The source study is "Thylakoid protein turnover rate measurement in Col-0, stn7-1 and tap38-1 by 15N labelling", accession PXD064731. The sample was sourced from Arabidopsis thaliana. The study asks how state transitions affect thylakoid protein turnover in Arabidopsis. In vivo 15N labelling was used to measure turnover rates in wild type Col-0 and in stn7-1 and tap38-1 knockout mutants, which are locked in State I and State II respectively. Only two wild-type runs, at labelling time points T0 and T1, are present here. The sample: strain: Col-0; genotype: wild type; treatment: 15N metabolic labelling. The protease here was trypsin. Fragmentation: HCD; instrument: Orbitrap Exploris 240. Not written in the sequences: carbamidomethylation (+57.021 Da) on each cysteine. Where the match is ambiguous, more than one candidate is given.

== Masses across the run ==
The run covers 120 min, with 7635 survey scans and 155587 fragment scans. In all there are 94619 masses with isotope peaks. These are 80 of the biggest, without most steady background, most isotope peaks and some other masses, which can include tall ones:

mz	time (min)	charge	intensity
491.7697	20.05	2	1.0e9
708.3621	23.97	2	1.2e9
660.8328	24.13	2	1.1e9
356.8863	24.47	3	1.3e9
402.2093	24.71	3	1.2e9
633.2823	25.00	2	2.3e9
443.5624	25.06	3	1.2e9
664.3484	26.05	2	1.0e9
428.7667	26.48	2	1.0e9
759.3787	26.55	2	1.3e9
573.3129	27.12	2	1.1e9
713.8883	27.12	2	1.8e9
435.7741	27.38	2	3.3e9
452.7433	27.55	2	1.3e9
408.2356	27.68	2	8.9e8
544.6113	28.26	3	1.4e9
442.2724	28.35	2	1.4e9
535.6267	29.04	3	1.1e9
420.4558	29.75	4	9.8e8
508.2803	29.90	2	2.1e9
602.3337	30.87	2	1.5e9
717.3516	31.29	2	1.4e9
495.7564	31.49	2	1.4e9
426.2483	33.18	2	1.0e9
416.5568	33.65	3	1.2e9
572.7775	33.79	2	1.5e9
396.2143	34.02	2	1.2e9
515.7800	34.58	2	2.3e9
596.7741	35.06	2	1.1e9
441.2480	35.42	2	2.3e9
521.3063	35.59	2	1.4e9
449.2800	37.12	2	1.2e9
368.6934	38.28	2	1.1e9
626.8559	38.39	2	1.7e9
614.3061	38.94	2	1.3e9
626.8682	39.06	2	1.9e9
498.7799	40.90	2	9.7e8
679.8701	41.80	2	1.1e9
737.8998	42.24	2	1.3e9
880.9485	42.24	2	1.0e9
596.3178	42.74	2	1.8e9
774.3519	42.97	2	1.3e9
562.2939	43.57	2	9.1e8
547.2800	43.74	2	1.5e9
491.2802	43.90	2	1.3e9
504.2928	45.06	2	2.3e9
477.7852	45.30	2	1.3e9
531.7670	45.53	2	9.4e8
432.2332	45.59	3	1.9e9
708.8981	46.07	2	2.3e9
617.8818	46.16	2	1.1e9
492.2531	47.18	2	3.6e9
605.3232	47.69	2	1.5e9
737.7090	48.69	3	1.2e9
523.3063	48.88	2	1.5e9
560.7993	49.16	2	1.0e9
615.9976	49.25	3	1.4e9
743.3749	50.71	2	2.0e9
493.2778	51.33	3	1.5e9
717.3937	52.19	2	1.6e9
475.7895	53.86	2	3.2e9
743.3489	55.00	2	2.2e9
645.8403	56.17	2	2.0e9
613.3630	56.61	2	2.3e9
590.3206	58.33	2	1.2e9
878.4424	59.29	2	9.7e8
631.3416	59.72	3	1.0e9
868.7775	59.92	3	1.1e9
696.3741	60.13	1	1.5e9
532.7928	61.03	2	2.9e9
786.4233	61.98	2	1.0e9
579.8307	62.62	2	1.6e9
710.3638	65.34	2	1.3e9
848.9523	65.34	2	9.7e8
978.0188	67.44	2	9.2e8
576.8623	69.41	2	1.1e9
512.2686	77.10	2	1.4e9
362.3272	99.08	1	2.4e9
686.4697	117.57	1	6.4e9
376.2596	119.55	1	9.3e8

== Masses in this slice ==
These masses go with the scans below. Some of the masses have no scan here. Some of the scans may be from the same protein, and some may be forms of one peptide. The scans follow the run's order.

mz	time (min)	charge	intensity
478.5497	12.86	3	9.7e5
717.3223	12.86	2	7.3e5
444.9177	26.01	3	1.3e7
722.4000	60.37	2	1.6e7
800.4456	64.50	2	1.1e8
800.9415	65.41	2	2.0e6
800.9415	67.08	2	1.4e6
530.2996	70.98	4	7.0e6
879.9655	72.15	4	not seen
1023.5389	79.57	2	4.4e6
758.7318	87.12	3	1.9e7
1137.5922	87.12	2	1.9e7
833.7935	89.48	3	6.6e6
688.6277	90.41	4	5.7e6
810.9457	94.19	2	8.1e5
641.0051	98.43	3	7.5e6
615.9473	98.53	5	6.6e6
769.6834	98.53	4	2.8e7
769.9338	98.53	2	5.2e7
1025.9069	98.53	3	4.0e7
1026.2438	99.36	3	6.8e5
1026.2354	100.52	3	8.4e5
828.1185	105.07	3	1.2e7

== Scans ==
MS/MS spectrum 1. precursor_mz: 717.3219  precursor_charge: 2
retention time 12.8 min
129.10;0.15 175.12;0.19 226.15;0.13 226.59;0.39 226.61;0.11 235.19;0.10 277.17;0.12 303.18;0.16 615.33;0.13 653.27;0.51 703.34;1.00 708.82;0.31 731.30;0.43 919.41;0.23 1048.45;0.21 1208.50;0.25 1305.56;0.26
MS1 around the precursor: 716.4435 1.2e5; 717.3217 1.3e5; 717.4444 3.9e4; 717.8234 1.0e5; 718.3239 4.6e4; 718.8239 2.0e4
Best hit: KPCETDPSSEQR (confidence 99%)
Peak annotations:
- y1, 175.12
- y2, 303.18
- y6, 703.34
- y8, 919.41
- y9, 1048.45
- y10, 1208.50
- y11, 1305.56
- y11(2+), 653.27
- b2, 226.15
- b6, 731.30
- p-NH3(2+), 708.82

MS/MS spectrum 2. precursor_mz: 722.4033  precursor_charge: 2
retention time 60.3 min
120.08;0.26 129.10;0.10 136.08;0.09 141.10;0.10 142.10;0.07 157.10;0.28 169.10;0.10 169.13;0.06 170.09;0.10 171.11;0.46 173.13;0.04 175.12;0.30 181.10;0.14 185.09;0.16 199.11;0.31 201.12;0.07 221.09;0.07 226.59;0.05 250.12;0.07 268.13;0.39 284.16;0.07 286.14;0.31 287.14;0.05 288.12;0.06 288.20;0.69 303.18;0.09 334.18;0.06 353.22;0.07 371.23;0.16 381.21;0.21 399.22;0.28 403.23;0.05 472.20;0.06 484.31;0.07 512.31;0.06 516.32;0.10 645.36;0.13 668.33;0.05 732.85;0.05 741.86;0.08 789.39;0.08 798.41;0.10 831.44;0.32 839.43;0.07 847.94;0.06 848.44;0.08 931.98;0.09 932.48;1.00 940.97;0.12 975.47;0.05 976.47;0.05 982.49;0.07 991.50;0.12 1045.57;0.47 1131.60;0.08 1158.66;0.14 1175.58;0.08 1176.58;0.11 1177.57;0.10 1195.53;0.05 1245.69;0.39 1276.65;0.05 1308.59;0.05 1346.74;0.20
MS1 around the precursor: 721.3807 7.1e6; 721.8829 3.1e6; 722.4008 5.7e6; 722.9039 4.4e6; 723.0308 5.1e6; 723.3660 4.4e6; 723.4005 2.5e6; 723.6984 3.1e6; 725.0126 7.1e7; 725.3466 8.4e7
Best hit: PTSLITWEIVER (confidence 99%)
Peak annotations:
- y1, 175.12
- y3, 403.23
- y4, 516.32
- y5, 645.36
- y6, 831.44
- y7, 932.48
- y8, 1045.57
- y9, 1158.66
- y10, 1245.69
- y11, 1346.74
- b2, 199.11
- b3, 286.14
- b4, 399.22
- b5, 512.31
- b2-H2O, 181.10
- b3-H2O, 268.13
- b4-H2O, 381.21
- a2, 171.11
- a4, 371.23
- a5, 484.31
- internal-SL-CO, 173.13
- internal-SL, 201.12

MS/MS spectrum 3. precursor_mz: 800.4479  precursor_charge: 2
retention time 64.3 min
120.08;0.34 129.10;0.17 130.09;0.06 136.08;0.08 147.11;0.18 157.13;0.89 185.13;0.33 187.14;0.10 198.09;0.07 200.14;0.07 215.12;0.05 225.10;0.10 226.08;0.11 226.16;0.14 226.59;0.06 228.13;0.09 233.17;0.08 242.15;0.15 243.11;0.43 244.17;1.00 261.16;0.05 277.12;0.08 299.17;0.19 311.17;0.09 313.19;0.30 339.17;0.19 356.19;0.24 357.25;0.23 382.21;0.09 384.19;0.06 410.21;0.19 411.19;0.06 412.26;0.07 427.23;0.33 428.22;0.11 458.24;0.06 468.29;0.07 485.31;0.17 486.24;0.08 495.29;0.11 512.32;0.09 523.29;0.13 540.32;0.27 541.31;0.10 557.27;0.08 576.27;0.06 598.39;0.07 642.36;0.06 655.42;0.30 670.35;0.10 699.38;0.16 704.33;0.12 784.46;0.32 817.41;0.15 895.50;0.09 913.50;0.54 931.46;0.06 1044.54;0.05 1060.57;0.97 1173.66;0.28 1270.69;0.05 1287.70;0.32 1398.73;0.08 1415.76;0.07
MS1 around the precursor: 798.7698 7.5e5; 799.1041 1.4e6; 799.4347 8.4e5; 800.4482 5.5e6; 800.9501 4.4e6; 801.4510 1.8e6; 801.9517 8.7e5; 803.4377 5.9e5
Best hit: AIQNLFEEGIQLPK (confidence 99%)
Peak annotations:
- y1, 147.11
- y2, 244.17
- y3, 357.25
- y4, 485.31
- y5, 598.39
- y6, 655.42
- y7, 784.46
- y8, 913.50
- y9, 1060.57
- y10, 1173.66
- y11, 1287.70
- y12, 1415.76
- b2, 185.13
- b3, 313.19
- b4, 427.23
- b5, 540.32
- y1-H2O, 129.10
- y1-NH3, 130.09
- y2-H2O, 226.16
- y4-NH3, 468.29
- y8-H2O, 895.50
- y12-NH3, 1398.73
- y12-H2O(2+), 699.38
- b4-NH3, 410.21
- b5-NH3, 523.29
- a2, 157.13
- a5, 512.32
- internal-NL-CO, 200.14
- internal-QN-CO, 215.12
- internal-NL, 228.13
- internal-LF-CO, 233.17
- internal-IQ, 242.15
- internal-QN, 243.11
- internal-LF, 261.16
- internal-FE, 277.12
- internal-GIQ, 299.17
- internal-IQN, 356.19
- internal-GIQL, 412.26
- imm F, 120.08

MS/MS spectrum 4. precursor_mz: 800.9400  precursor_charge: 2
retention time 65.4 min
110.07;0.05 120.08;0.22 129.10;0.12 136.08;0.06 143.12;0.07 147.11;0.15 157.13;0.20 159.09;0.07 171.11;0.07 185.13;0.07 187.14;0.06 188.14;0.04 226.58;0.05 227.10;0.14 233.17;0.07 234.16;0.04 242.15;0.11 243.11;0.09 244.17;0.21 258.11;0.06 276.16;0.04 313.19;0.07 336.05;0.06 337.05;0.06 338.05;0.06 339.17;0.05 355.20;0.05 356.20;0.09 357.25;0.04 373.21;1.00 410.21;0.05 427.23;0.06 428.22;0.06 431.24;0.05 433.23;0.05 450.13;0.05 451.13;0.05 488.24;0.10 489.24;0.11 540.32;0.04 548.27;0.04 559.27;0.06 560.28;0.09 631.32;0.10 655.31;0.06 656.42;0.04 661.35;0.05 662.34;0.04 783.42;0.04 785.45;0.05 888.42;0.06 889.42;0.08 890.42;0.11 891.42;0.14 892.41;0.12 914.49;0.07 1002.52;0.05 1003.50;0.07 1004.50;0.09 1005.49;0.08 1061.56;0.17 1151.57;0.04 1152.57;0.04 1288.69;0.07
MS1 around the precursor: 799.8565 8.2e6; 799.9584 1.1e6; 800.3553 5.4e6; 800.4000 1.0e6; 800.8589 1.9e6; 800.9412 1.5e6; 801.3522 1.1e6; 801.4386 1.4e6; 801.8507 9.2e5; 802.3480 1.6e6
Against scan 3, this peptide measures about 0.98 Da heavier. The peaks in common include scan 3's b2, b3, b4, b5, y1, y2 and y3. Moved by the same mass: scan 3's y7 to 785.45, y8 to 914.49, y9 to 1061.56, y11 to 1288.69.
Best hit: AIQNLFEEGIQ[Deamidated]LPK (confidence 95%)
Peak annotations:
- y1, 147.11
- y2, 244.17
- y3, 357.25
- y7, 785.45
- y8, 914.49
- y9, 1061.56
- y11, 1288.69
- b2, 185.13
- b3, 313.19
- b4, 427.23
- b5, 540.32
- y1-H2O, 129.10
- b4-NH3, 410.21
- a2, 157.13
- internal-IQN, 356.20
- imm F, 120.08

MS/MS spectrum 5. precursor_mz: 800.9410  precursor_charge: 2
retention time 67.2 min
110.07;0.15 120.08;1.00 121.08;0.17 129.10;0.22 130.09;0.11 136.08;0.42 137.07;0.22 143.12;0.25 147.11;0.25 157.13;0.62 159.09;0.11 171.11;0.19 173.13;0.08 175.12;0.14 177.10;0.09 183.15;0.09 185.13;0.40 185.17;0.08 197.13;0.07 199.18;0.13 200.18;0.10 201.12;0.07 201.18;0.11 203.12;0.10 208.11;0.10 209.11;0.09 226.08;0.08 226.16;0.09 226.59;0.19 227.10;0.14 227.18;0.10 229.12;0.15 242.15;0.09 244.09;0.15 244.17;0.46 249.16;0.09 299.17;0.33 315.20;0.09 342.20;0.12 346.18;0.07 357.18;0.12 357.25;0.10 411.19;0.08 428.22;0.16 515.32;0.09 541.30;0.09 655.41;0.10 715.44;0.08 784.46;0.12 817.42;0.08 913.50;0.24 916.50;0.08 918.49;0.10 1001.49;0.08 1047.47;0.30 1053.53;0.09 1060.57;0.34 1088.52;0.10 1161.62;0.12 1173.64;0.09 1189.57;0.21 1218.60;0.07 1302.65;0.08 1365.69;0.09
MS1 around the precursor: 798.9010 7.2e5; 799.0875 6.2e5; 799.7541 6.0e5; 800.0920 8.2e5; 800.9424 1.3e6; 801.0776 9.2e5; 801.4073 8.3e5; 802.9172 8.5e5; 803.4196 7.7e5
The same precursor as scan 4, but 2 min later. A modification may sit on another residue here, which would move the fragments between the two sites. Shared peaks include scan 4's b2, y1, y2 and y3.
Best hit: AIQN[Deamidated]LFEEGIQLPK (confidence 50%); or AIQ[Deamidated]NLFEEGIQLPK (confidence 50%)
Peak annotations for the first candidate:
- y1, 147.11
- y2, 244.17
- y3, 357.25
- y6, 655.41
- y7, 784.46
- y8, 913.50
- y9, 1060.57
- y10, 1173.64
- b2, 185.13
- b4, 428.22
- b5, 541.30
- b7, 817.42
- y1-H2O, 129.10
- y1-NH3, 130.09
- y2-H2O, 226.16
- b4-NH3, 411.19
- a2, 157.13
- internal-GI-CO, 143.12
- internal-GI, 171.11
- internal-N[Deamidated]L-CO, 201.12
- internal-N[Deamidated]L, 229.12
- internal-IQ, 242.15
- internal-QN[Deamidated], 244.09
- internal-GIQ, 299.17
- internal-IQN[Deamidated], 357.18
- imm F, 120.08

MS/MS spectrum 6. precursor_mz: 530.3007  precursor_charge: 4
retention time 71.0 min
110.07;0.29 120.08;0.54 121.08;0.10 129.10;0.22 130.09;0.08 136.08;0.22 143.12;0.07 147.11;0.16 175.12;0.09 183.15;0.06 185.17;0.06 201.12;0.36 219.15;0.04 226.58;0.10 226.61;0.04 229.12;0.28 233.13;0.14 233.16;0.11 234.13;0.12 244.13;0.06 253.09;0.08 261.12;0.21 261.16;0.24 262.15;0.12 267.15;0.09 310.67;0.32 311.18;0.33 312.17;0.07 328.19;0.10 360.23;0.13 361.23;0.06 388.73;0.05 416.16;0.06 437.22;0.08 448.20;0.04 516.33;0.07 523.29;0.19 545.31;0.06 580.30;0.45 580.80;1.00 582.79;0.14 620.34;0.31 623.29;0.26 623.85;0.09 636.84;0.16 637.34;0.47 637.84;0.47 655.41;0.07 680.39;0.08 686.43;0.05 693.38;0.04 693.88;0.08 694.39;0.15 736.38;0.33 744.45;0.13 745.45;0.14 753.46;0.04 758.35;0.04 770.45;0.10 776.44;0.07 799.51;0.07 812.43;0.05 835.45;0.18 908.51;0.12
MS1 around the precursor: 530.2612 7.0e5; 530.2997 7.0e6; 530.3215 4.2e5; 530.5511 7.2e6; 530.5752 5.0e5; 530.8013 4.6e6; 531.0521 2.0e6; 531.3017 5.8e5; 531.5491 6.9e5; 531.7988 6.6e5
Best hit: RLFVLDYHDLLLPYVNK (confidence 99%)
Peak annotations:
- y1, 147.11
- y2, 261.16
- y4, 523.29
- y5, 620.34
- y5(2+), 310.67
- b4, 516.33
- b6, 744.45
- b9(2+), 580.30
- b10(2+), 636.84
- b11(2+), 693.38
- y1-H2O, 129.10
- y1-NH3, 130.09
- y2-NH3, 244.13
- y12-H2O(2+), 736.38
- internal-VLD, 328.19
- internal-DYH, 416.16
- imm H, 110.07
- imm F, 120.08
- imm Y, 136.08

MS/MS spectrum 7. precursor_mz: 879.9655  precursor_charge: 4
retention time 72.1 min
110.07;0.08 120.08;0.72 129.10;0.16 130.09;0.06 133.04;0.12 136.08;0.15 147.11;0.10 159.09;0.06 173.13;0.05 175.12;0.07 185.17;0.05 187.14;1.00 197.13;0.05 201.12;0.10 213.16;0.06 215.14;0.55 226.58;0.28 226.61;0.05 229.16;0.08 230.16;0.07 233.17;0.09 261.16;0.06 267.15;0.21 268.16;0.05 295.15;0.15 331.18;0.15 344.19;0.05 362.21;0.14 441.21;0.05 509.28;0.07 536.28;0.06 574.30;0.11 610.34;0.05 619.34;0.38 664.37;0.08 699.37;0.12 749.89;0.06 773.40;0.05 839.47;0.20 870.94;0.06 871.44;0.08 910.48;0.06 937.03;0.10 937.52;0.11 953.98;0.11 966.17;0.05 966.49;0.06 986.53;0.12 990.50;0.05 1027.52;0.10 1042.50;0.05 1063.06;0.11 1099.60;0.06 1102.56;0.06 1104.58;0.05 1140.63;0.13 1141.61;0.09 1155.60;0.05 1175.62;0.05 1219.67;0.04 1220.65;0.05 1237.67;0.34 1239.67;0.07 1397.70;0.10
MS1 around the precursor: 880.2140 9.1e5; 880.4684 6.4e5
Best hit: TLFFLSDDSTLRPVAIELTCPPNINKPQW[Oxidation]K (confidence 40%)
Peak annotations:
- y1, 147.11
- y4, 574.30
- y9, 1140.63
- y10, 1237.67
- y10(2+), 619.34
- y11, 1397.70
- y11(2+), 699.37
- y12(2+), 749.89
- y14(2+), 870.94
- b2, 215.14
- b3, 362.21
- b4, 509.28
- y1-H2O, 129.10
- y1-NH3, 130.09
- y2-H2O, 331.18
- y10-NH3, 1220.65
- y16-H2O(2+), 953.98
- b2-H2O, 197.13
- b3-H2O, 344.19
- a2, 187.14
- internal-LS-CO, 173.13
- internal-LS, 201.12
- internal-LF-CO, 233.17
- internal-LF, 261.16
- internal-FF-CO, 267.15
- internal-FF, 295.15
- internal-PPNIN, 536.28
- imm F, 120.08
- imm C(cam), 133.04
- imm W, 159.09
- y14(2+) iso1, 871.44

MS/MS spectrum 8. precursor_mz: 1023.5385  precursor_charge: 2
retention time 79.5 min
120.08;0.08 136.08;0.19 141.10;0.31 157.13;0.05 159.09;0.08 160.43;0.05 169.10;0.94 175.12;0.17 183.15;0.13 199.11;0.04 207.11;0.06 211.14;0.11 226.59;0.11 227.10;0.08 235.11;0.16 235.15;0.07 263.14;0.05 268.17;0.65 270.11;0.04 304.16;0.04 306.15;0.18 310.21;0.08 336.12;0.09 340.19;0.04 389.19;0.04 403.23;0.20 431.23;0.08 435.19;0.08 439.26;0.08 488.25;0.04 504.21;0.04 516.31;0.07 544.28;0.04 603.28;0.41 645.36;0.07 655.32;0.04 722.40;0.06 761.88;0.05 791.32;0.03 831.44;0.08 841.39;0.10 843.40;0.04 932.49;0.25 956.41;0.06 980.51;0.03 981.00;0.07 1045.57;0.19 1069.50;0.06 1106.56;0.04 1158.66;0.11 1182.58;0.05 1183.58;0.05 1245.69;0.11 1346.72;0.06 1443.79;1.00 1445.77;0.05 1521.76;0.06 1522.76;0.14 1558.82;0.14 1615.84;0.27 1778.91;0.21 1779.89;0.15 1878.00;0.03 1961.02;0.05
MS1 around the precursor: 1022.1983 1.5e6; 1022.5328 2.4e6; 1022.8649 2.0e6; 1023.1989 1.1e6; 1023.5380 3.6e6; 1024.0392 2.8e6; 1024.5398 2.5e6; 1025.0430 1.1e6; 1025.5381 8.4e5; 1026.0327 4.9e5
Relative to scan 2, this peptide measures about 602.27 Da heavier. The peaks in common include that scan's y3, y4, y5, y6, y7, y8, y9 and y10.
Best hit: PAVYGDPTSLITWEIVER (confidence 99%)
Peak annotations:
- y1, 175.12
- y2, 304.16
- y3, 403.23
- y4, 516.31
- y5, 645.36
- y6, 831.44
- y7, 932.49
- y8, 1045.57
- y9, 1158.66
- y10, 1245.69
- y12, 1443.79
- y12(2+), 722.40
- y13, 1558.82
- y14, 1615.84
- y15, 1778.91
- b2, 169.10
- b3, 268.17
- b4, 431.23
- b5, 488.25
- b6, 603.28
- a2, 141.10
- internal-PT, 199.11
- internal-VY-CO, 235.15
- internal-VY, 263.14
- internal-GDP, 270.11
- internal-YGD, 336.12
- internal-VYGD, 435.19
- imm Y, 136.08
- imm W, 159.09

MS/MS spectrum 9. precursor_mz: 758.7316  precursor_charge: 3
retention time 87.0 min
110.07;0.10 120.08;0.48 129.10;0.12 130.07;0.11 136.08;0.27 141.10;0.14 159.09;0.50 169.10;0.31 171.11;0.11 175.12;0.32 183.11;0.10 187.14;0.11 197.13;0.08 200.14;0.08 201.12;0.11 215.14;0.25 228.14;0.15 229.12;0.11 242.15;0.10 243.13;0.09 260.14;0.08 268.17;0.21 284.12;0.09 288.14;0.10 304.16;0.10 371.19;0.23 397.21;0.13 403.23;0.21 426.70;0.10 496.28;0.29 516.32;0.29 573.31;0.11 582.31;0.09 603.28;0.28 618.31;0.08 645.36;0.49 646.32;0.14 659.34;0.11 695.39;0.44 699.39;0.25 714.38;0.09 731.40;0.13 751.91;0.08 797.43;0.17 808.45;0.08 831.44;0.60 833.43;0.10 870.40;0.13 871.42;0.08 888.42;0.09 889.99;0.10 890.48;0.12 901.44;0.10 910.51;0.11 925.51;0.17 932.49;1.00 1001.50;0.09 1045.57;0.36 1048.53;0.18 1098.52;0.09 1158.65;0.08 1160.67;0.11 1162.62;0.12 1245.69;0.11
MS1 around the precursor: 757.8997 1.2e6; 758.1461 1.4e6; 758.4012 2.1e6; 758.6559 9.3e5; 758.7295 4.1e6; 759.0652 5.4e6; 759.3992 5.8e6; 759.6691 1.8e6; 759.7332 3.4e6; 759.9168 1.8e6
Compared with scan 8, the neutral mass is about 228.11 Da heavier. Shared peaks include that scan's y3, y4, y5, y6, y7, y8, y9 and y10. Moved by the same mass: scan 8's b2 to 397.21 (b4 here), b3 to 496.28 (b5 here), b4 to 659.34 (b6 here).
Best hit: LDPAVYGDPTSLITWEIVER (confidence 99%)
Peak annotations:
- y1, 175.12
- y2, 304.16
- y3, 403.23
- y4, 516.32
- y5, 645.36
- y6, 831.44
- y7, 932.49
- y8, 1045.57
- y9, 1158.65
- y10, 1245.69
- b2, 229.12
- b4, 397.21
- b5, 496.28
- b6, 659.34
- b11-H2O, 1098.52
- a2, 201.12
- internal-PA-CO, 141.10
- internal-PA, 169.10
- internal-AV, 171.11
- internal-IT-CO, 187.14
- internal-IT-H2O, 197.13
- internal-IT, 215.14
- internal-EI, 243.13
- internal-TW-CO, 260.14
- internal-PAV, 268.17
- internal-DPA, 284.12
- internal-TW, 288.14
- internal-PAVYGD, 603.28
- imm Y, 136.08
- imm W, 159.09

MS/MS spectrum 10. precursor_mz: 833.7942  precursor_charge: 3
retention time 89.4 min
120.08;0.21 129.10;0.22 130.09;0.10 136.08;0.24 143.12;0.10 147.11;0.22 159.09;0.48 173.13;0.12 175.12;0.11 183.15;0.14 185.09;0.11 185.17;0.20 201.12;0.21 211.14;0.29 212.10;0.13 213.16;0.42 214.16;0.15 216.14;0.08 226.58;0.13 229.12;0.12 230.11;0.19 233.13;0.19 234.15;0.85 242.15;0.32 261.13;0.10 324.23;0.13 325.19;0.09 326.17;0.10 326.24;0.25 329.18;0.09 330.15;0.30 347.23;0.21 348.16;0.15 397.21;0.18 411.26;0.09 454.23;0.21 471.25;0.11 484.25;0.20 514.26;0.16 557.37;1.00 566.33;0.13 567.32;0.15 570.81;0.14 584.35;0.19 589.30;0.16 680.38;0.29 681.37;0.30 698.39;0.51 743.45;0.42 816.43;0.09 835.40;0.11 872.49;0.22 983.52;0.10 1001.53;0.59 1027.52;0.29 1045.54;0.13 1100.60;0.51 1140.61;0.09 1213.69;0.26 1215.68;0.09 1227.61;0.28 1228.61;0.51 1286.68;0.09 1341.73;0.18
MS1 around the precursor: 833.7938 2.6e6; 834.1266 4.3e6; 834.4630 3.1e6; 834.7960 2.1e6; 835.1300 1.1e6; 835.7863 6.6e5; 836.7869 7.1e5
Best hit: QTLAGLNPYSIQLVEEWPLISK (confidence 99%)
Peak annotations:
- y1, 147.11
- y2, 234.15
- y3, 347.23
- y5, 557.37
- y6, 743.45
- y7, 872.49
- y8, 1001.53
- y9, 1100.60
- y10, 1213.69
- y11, 1341.73
- b2, 230.11
- b5, 471.25
- b6, 584.35
- b7, 698.39
- b10, 1045.54
- b12, 1286.68
- y1-H2O, 129.10
- y1-NH3, 130.09
- y2-H2O, 216.14
- y8-H2O, 983.52
- b2-H2O, 212.10
- b3-H2O, 325.19
- b3-NH3, 326.17
- b4-NH3, 397.21
- b5-NH3, 454.23
- b6-H2O, 566.33
- b6-NH3, 567.32
- b7-H2O, 680.38
- b7-NH3, 681.37
- b10-H2O, 1027.52
- b11-H2O, 1140.61
- internal-SI-CO, 173.13
- internal-PL-CO, 183.15
- internal-LV-CO, 185.17
- internal-SI, 201.12
- internal-PL, 211.14
- internal-LV, 213.16
- internal-IQ-CO, 214.16
- internal-VE, 229.12
- internal-PY-CO, 233.13
- internal-IQ, 242.15
- internal-PY, 261.13
- internal-PLI, 324.23
- internal-SIQ, 329.18
- internal-PYS-H2O, 330.15
- internal-PYS, 348.16
- internal-PLIS, 411.26
- internal-PYSIQ, 589.30
- imm Y, 136.08
- imm W, 159.09

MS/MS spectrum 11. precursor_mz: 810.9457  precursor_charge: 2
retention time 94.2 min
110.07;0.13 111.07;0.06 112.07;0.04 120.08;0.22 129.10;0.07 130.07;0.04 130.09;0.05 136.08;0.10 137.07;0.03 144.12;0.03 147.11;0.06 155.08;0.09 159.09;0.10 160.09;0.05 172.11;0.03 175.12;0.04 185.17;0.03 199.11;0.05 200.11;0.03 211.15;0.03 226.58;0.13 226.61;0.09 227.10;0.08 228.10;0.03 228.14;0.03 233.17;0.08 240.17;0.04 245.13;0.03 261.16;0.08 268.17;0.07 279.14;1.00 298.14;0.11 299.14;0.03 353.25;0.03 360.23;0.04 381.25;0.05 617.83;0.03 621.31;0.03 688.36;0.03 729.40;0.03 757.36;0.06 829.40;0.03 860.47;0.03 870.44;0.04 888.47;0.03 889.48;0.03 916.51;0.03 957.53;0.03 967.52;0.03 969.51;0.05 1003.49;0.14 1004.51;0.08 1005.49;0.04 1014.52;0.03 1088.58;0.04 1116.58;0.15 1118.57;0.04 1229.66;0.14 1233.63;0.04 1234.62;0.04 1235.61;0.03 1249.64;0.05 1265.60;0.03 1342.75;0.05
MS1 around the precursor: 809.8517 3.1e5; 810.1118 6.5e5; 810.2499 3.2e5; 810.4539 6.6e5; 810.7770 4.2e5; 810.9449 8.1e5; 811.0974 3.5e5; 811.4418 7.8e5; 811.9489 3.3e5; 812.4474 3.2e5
Best hit: LFVLDYHDLLLPY (confidence 99%)
Peak annotations:
- y2, 279.14
- b2, 261.16
- b3, 360.23
- b7, 888.47
- b8, 1003.49
- b9, 1116.58
- b10, 1229.66
- b11, 1342.75
- a2, 233.17
- a7, 860.47
- a9, 1088.58
- internal-LP, 211.15
- imm H, 110.07
- imm F, 120.08
- imm Y, 136.08
- b7 iso1, 889.48

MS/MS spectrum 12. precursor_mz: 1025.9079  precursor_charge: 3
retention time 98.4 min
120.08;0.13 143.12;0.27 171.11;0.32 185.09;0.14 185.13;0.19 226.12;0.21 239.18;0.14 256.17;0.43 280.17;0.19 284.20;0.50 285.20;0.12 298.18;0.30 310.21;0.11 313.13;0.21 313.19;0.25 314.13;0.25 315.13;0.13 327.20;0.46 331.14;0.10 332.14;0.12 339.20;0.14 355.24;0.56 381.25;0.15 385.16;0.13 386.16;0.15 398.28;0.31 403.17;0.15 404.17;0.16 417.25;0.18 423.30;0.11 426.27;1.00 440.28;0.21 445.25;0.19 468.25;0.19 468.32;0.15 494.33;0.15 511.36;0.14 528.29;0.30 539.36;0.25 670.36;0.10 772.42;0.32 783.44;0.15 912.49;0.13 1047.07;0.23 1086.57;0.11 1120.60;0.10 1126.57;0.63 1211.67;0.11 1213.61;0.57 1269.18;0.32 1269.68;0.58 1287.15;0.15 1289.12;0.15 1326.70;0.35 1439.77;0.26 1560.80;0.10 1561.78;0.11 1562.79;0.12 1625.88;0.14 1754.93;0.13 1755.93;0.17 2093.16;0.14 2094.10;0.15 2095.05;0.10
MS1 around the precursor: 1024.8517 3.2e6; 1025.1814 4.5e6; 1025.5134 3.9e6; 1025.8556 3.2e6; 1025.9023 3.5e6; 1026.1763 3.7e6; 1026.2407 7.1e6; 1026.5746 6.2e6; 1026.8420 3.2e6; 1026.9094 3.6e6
Best hit: AVLAALPSIFPQIESVLLSPQEPFPHFK (confidence 99%)
Peak annotations:
- y4, 528.29
- y6, 772.42
- y9, 1126.57
- y10, 1213.61
- y11, 1326.70
- y12, 1439.77
- y14, 1625.88
- y18(2+), 1047.07
- y19(2+), 1120.60
- y22(2+), 1269.18
- b2, 171.11
- b3, 284.20
- b4, 355.24
- b5, 426.27
- b6, 539.36
- a2, 143.12
- a5, 398.28
- a6, 511.36
- internal-PS, 185.09
- internal-LA, 185.13
- internal-PQ, 226.12
- internal-LAA, 256.17
- internal-LPS-H2O, 280.17
- internal-LPS, 298.18
- internal-PQI, 339.20
- internal-PSIF, 445.25
- internal-PQIE, 468.25
- internal-PSIFPQ, 670.36
- imm F, 120.08
- y22(2+) iso1, 1269.68

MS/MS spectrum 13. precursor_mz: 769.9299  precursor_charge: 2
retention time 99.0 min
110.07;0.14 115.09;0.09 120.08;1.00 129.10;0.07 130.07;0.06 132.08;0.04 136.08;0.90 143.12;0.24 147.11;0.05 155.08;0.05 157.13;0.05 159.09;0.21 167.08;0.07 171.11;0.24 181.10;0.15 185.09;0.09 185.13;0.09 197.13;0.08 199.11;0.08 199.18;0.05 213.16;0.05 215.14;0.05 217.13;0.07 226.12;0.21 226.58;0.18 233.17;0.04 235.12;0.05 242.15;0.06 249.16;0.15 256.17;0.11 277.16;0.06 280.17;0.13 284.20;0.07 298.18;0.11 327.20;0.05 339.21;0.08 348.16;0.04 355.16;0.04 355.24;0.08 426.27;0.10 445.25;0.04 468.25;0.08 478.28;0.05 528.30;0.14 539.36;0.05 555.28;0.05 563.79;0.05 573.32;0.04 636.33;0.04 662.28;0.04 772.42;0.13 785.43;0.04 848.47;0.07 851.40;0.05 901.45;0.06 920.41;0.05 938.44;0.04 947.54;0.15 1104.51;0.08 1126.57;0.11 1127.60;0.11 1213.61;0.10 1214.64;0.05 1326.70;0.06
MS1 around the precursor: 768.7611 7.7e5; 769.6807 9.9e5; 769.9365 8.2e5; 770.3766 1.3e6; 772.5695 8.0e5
Compared with scan 12, the neutral mass is about 1536.86 Da lighter. The peaks in common include scan 12's y4, y6, y9, y10 and y11.
Best hit: VLLSPQEPFPHFK (confidence 90%)
Peak annotations:
- y1, 147.11
- y4, 528.30
- y6, 772.42
- y7, 901.45
- y9, 1126.57
- y9(2+), 563.79
- y10, 1213.61
- y11, 1326.70
- b2, 213.16
- y1-H2O, 129.10
- y2-NH3, 277.16
- y9-NH3(2+), 555.28
- internal-LSP-H2O, 280.17
- internal-LSP, 298.18
- internal-PQE, 355.16
- imm H, 110.07
- imm F, 120.08

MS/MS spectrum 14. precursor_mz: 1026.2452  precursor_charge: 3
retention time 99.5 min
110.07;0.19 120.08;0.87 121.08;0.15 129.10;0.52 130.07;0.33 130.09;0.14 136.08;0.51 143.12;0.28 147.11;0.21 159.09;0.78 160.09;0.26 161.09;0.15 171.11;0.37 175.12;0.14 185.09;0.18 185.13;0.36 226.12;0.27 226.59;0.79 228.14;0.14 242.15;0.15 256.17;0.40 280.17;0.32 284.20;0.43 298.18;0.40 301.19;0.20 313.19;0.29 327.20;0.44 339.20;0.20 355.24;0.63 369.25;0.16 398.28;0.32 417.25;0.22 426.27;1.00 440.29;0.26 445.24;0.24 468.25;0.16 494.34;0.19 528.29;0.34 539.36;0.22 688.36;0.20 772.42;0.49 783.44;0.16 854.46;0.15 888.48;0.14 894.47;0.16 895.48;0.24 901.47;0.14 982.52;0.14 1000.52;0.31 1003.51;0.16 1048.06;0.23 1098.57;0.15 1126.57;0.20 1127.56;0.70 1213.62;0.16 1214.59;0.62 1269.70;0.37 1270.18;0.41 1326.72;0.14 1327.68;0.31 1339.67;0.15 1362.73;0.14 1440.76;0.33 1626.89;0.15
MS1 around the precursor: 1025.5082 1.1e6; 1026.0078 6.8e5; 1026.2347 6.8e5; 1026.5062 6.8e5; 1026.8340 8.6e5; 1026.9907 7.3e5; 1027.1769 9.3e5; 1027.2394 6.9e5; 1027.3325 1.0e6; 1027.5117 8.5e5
Compared with scan 12, the neutral mass is about 1.01 Da heavier. Shared peaks include scan 12's b2, b3, b4, b5, b6, y4 and y6. Shifted by that mass: that scan's y11 to 1327.68, y12 to 1440.76.
Best hit: AVLAALPSIFPQIESVLLSPQ[Deamidated]EPFPHFK (confidence 85%)
Peak annotations:
- y1, 147.11
- y4, 528.29
- y6, 772.42
- y7, 901.47
- y9, 1127.56
- y10, 1214.59
- y11, 1327.68
- y12, 1440.76
- b2, 171.11
- b3, 284.20
- b4, 355.24
- b5, 426.27
- b6, 539.36
- y1-H2O, 129.10
- y1-NH3, 130.09
- a2, 143.12
- a5, 398.28
- internal-LAA, 256.17
- internal-LPS-H2O, 280.17
- internal-LPS, 298.18
- internal-PQI, 339.20
- internal-LAAL, 369.25
- internal-PSIF, 445.24
- internal-PQIE, 468.25
- imm H, 110.07
- imm F, 120.08

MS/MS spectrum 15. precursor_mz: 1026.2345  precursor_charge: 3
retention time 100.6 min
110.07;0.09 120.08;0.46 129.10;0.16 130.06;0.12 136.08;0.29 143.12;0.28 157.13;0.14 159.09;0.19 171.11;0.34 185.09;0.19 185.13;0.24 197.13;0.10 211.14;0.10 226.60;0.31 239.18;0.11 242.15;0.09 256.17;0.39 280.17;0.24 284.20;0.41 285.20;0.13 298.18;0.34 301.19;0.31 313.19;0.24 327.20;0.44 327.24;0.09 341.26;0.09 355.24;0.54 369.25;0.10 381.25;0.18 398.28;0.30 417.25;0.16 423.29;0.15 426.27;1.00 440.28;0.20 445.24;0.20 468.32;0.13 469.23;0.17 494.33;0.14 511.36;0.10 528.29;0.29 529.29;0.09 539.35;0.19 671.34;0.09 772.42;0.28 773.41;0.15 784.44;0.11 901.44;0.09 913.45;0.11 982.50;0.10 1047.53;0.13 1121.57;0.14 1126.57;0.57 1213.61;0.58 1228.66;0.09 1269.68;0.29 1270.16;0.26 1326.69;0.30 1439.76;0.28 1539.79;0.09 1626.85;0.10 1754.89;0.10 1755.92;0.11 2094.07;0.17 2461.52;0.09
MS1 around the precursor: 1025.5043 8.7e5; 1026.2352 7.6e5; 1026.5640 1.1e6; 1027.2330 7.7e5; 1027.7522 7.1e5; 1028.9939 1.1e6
Best hit: AVLAALPSIFPQ[Deamidated]IESVLLSPQEPFPHFK (confidence 35%)
Peak annotations:
- y4, 528.29
- y6, 772.42
- y7, 901.44
- y9, 1126.57
- y10, 1213.61
- y11, 1326.69
- y12, 1439.76
- y15, 1754.89
- y18, 2094.07
- y18(2+), 1047.53
- y22(2+), 1269.68
- b2, 171.11
- b3, 284.20
- b4, 355.24
- b5, 426.27
- b6, 539.35
- y1-H2O, 129.10
- a2, 143.12
- a4, 327.24
- a5, 398.28
- internal-LA-CO, 157.13
- internal-PS, 185.09
- internal-LA, 185.13
- internal-LP, 211.14
- internal-LAA, 256.17
- internal-LPS-H2O, 280.17
- internal-LPS, 298.18
- internal-LAAL, 369.25
- internal-PSIF, 445.24
- internal-PQ[Deamidated]IE, 469.23
- internal-PSIFPQ[Deamidated], 671.34
- imm H, 110.07
- imm F, 120.08

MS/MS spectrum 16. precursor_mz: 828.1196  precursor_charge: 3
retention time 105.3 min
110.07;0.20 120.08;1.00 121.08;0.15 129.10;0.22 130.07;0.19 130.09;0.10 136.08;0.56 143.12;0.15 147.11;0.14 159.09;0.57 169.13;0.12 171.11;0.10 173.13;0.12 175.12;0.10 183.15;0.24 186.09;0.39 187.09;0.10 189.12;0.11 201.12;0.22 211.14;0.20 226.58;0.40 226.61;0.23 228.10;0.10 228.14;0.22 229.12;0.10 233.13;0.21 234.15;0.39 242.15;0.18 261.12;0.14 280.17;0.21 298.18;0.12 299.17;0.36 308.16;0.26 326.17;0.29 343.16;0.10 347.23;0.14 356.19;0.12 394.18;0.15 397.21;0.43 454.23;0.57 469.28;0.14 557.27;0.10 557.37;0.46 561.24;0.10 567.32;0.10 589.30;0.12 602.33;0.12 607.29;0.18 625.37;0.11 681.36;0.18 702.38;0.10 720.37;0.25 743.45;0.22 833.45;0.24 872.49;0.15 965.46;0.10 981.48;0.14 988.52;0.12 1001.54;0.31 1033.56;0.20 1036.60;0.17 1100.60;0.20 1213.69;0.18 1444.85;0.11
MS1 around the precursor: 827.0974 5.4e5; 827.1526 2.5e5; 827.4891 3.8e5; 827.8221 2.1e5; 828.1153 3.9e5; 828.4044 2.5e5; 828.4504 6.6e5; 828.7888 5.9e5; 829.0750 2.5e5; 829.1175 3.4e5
Against scan 10, the neutral mass is about 17.02 Da lighter. Recurring here: scan 10's y2, y3, y5, y6, y7, y8, y9 and y10. Shifted by that mass: scan 10's b5 to 454.23, b6 to 567.32, b7 to 681.36.
Best hit: [Gln->pyro-Glu]-QTLAGLNPYSIQLVEEWPLISK (confidence 99%)
Peak annotations:
- y1, 147.11
- y2, 234.15
- y3, 347.23
- y5, 557.37
- y6, 743.45
- y7, 872.49
- y8, 1001.54
- y9, 1100.60
- y10, 1213.69
- b3, 326.17
- b4, 397.21
- b5, 454.23
- b6, 567.32
- b7, 681.36
- y1-H2O, 129.10
- y1-NH3, 130.09
- b3-H2O, 308.16
- a3, 298.18
- internal-LAG, 242.15
- internal-AGLN, 356.19
- internal-PYSIQ, 589.30
- internal-PYSIQL, 702.38
- imm Y, 136.08
- imm W, 159.09
Probably co-isolated: ANILGINLNIPLSLSLLLNVCSK, 3+, precursor 827.16. Ions: b2 186.09, b3 299.17, y3 394.18, b5 469.28, y5 607.29, y7 833.45

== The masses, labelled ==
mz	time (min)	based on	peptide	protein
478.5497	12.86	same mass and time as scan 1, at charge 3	KPCETDPSSEQR	LOX2
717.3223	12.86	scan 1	KPCETDPSSEQR	LOX2
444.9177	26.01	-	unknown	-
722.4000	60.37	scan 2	PTSLITWEIVER	LOX2
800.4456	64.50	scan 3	AIQNLFEEGIQLPK	LOX2
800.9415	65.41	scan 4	AIQNLFEEGIQ[Deamidated]LPK	LOX2
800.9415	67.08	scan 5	AIQN[Deamidated]LFEEGIQLPK (site uncertain)	LOX2
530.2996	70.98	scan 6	RLFVLDYHDLLLPYVNK	LOX2
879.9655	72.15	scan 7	TLFFLSDDSTLRPVAIELTCPPNINKPQW[Oxidation]K (only a guess)	LOX2, if the peptide is right
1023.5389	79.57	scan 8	PAVYGDPTSLITWEIVER	LOX2
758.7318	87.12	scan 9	LDPAVYGDPTSLITWEIVER	LOX2
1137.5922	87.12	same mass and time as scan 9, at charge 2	LDPAVYGDPTSLITWEIVER	LOX2
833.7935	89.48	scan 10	QTLAGLNPYSIQLVEEWPLISK	LOX2
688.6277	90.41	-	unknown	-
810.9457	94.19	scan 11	LFVLDYHDLLLPY	LOX2
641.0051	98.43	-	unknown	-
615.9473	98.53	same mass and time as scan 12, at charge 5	AVLAALPSIFPQIESVLLSPQEPFPHFK	LOX2
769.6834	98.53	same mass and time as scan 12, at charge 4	AVLAALPSIFPQIESVLLSPQEPFPHFK	LOX2
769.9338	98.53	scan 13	VLLSPQEPFPHFK	LOX2
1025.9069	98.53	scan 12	AVLAALPSIFPQIESVLLSPQEPFPHFK	LOX2
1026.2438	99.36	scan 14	AVLAALPSIFPQIESVLLSPQ[Deamidated]EPFPHFK	LOX2
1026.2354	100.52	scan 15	AVLAALPSIFPQ[Deamidated]IESVLLSPQEPFPHFK (only a guess)	LOX2, if the peptide is right
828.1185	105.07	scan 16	[Gln->pyro-Glu]-QTLAGLNPYSIQLVEEWPLISK	LOX2

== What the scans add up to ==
- Scans 1, 2, 3, 4, 5, 6, 8, 9, 10, 11, 12, 13, 14 and 16: 10 peptides of Lipoxygenase 2, chloroplastic (LOX2, P38418). These scans cover residues 279-290, 315-356, 403-444 and 460-476 of its 896 residues. Scans 7 and 15 may belong here too.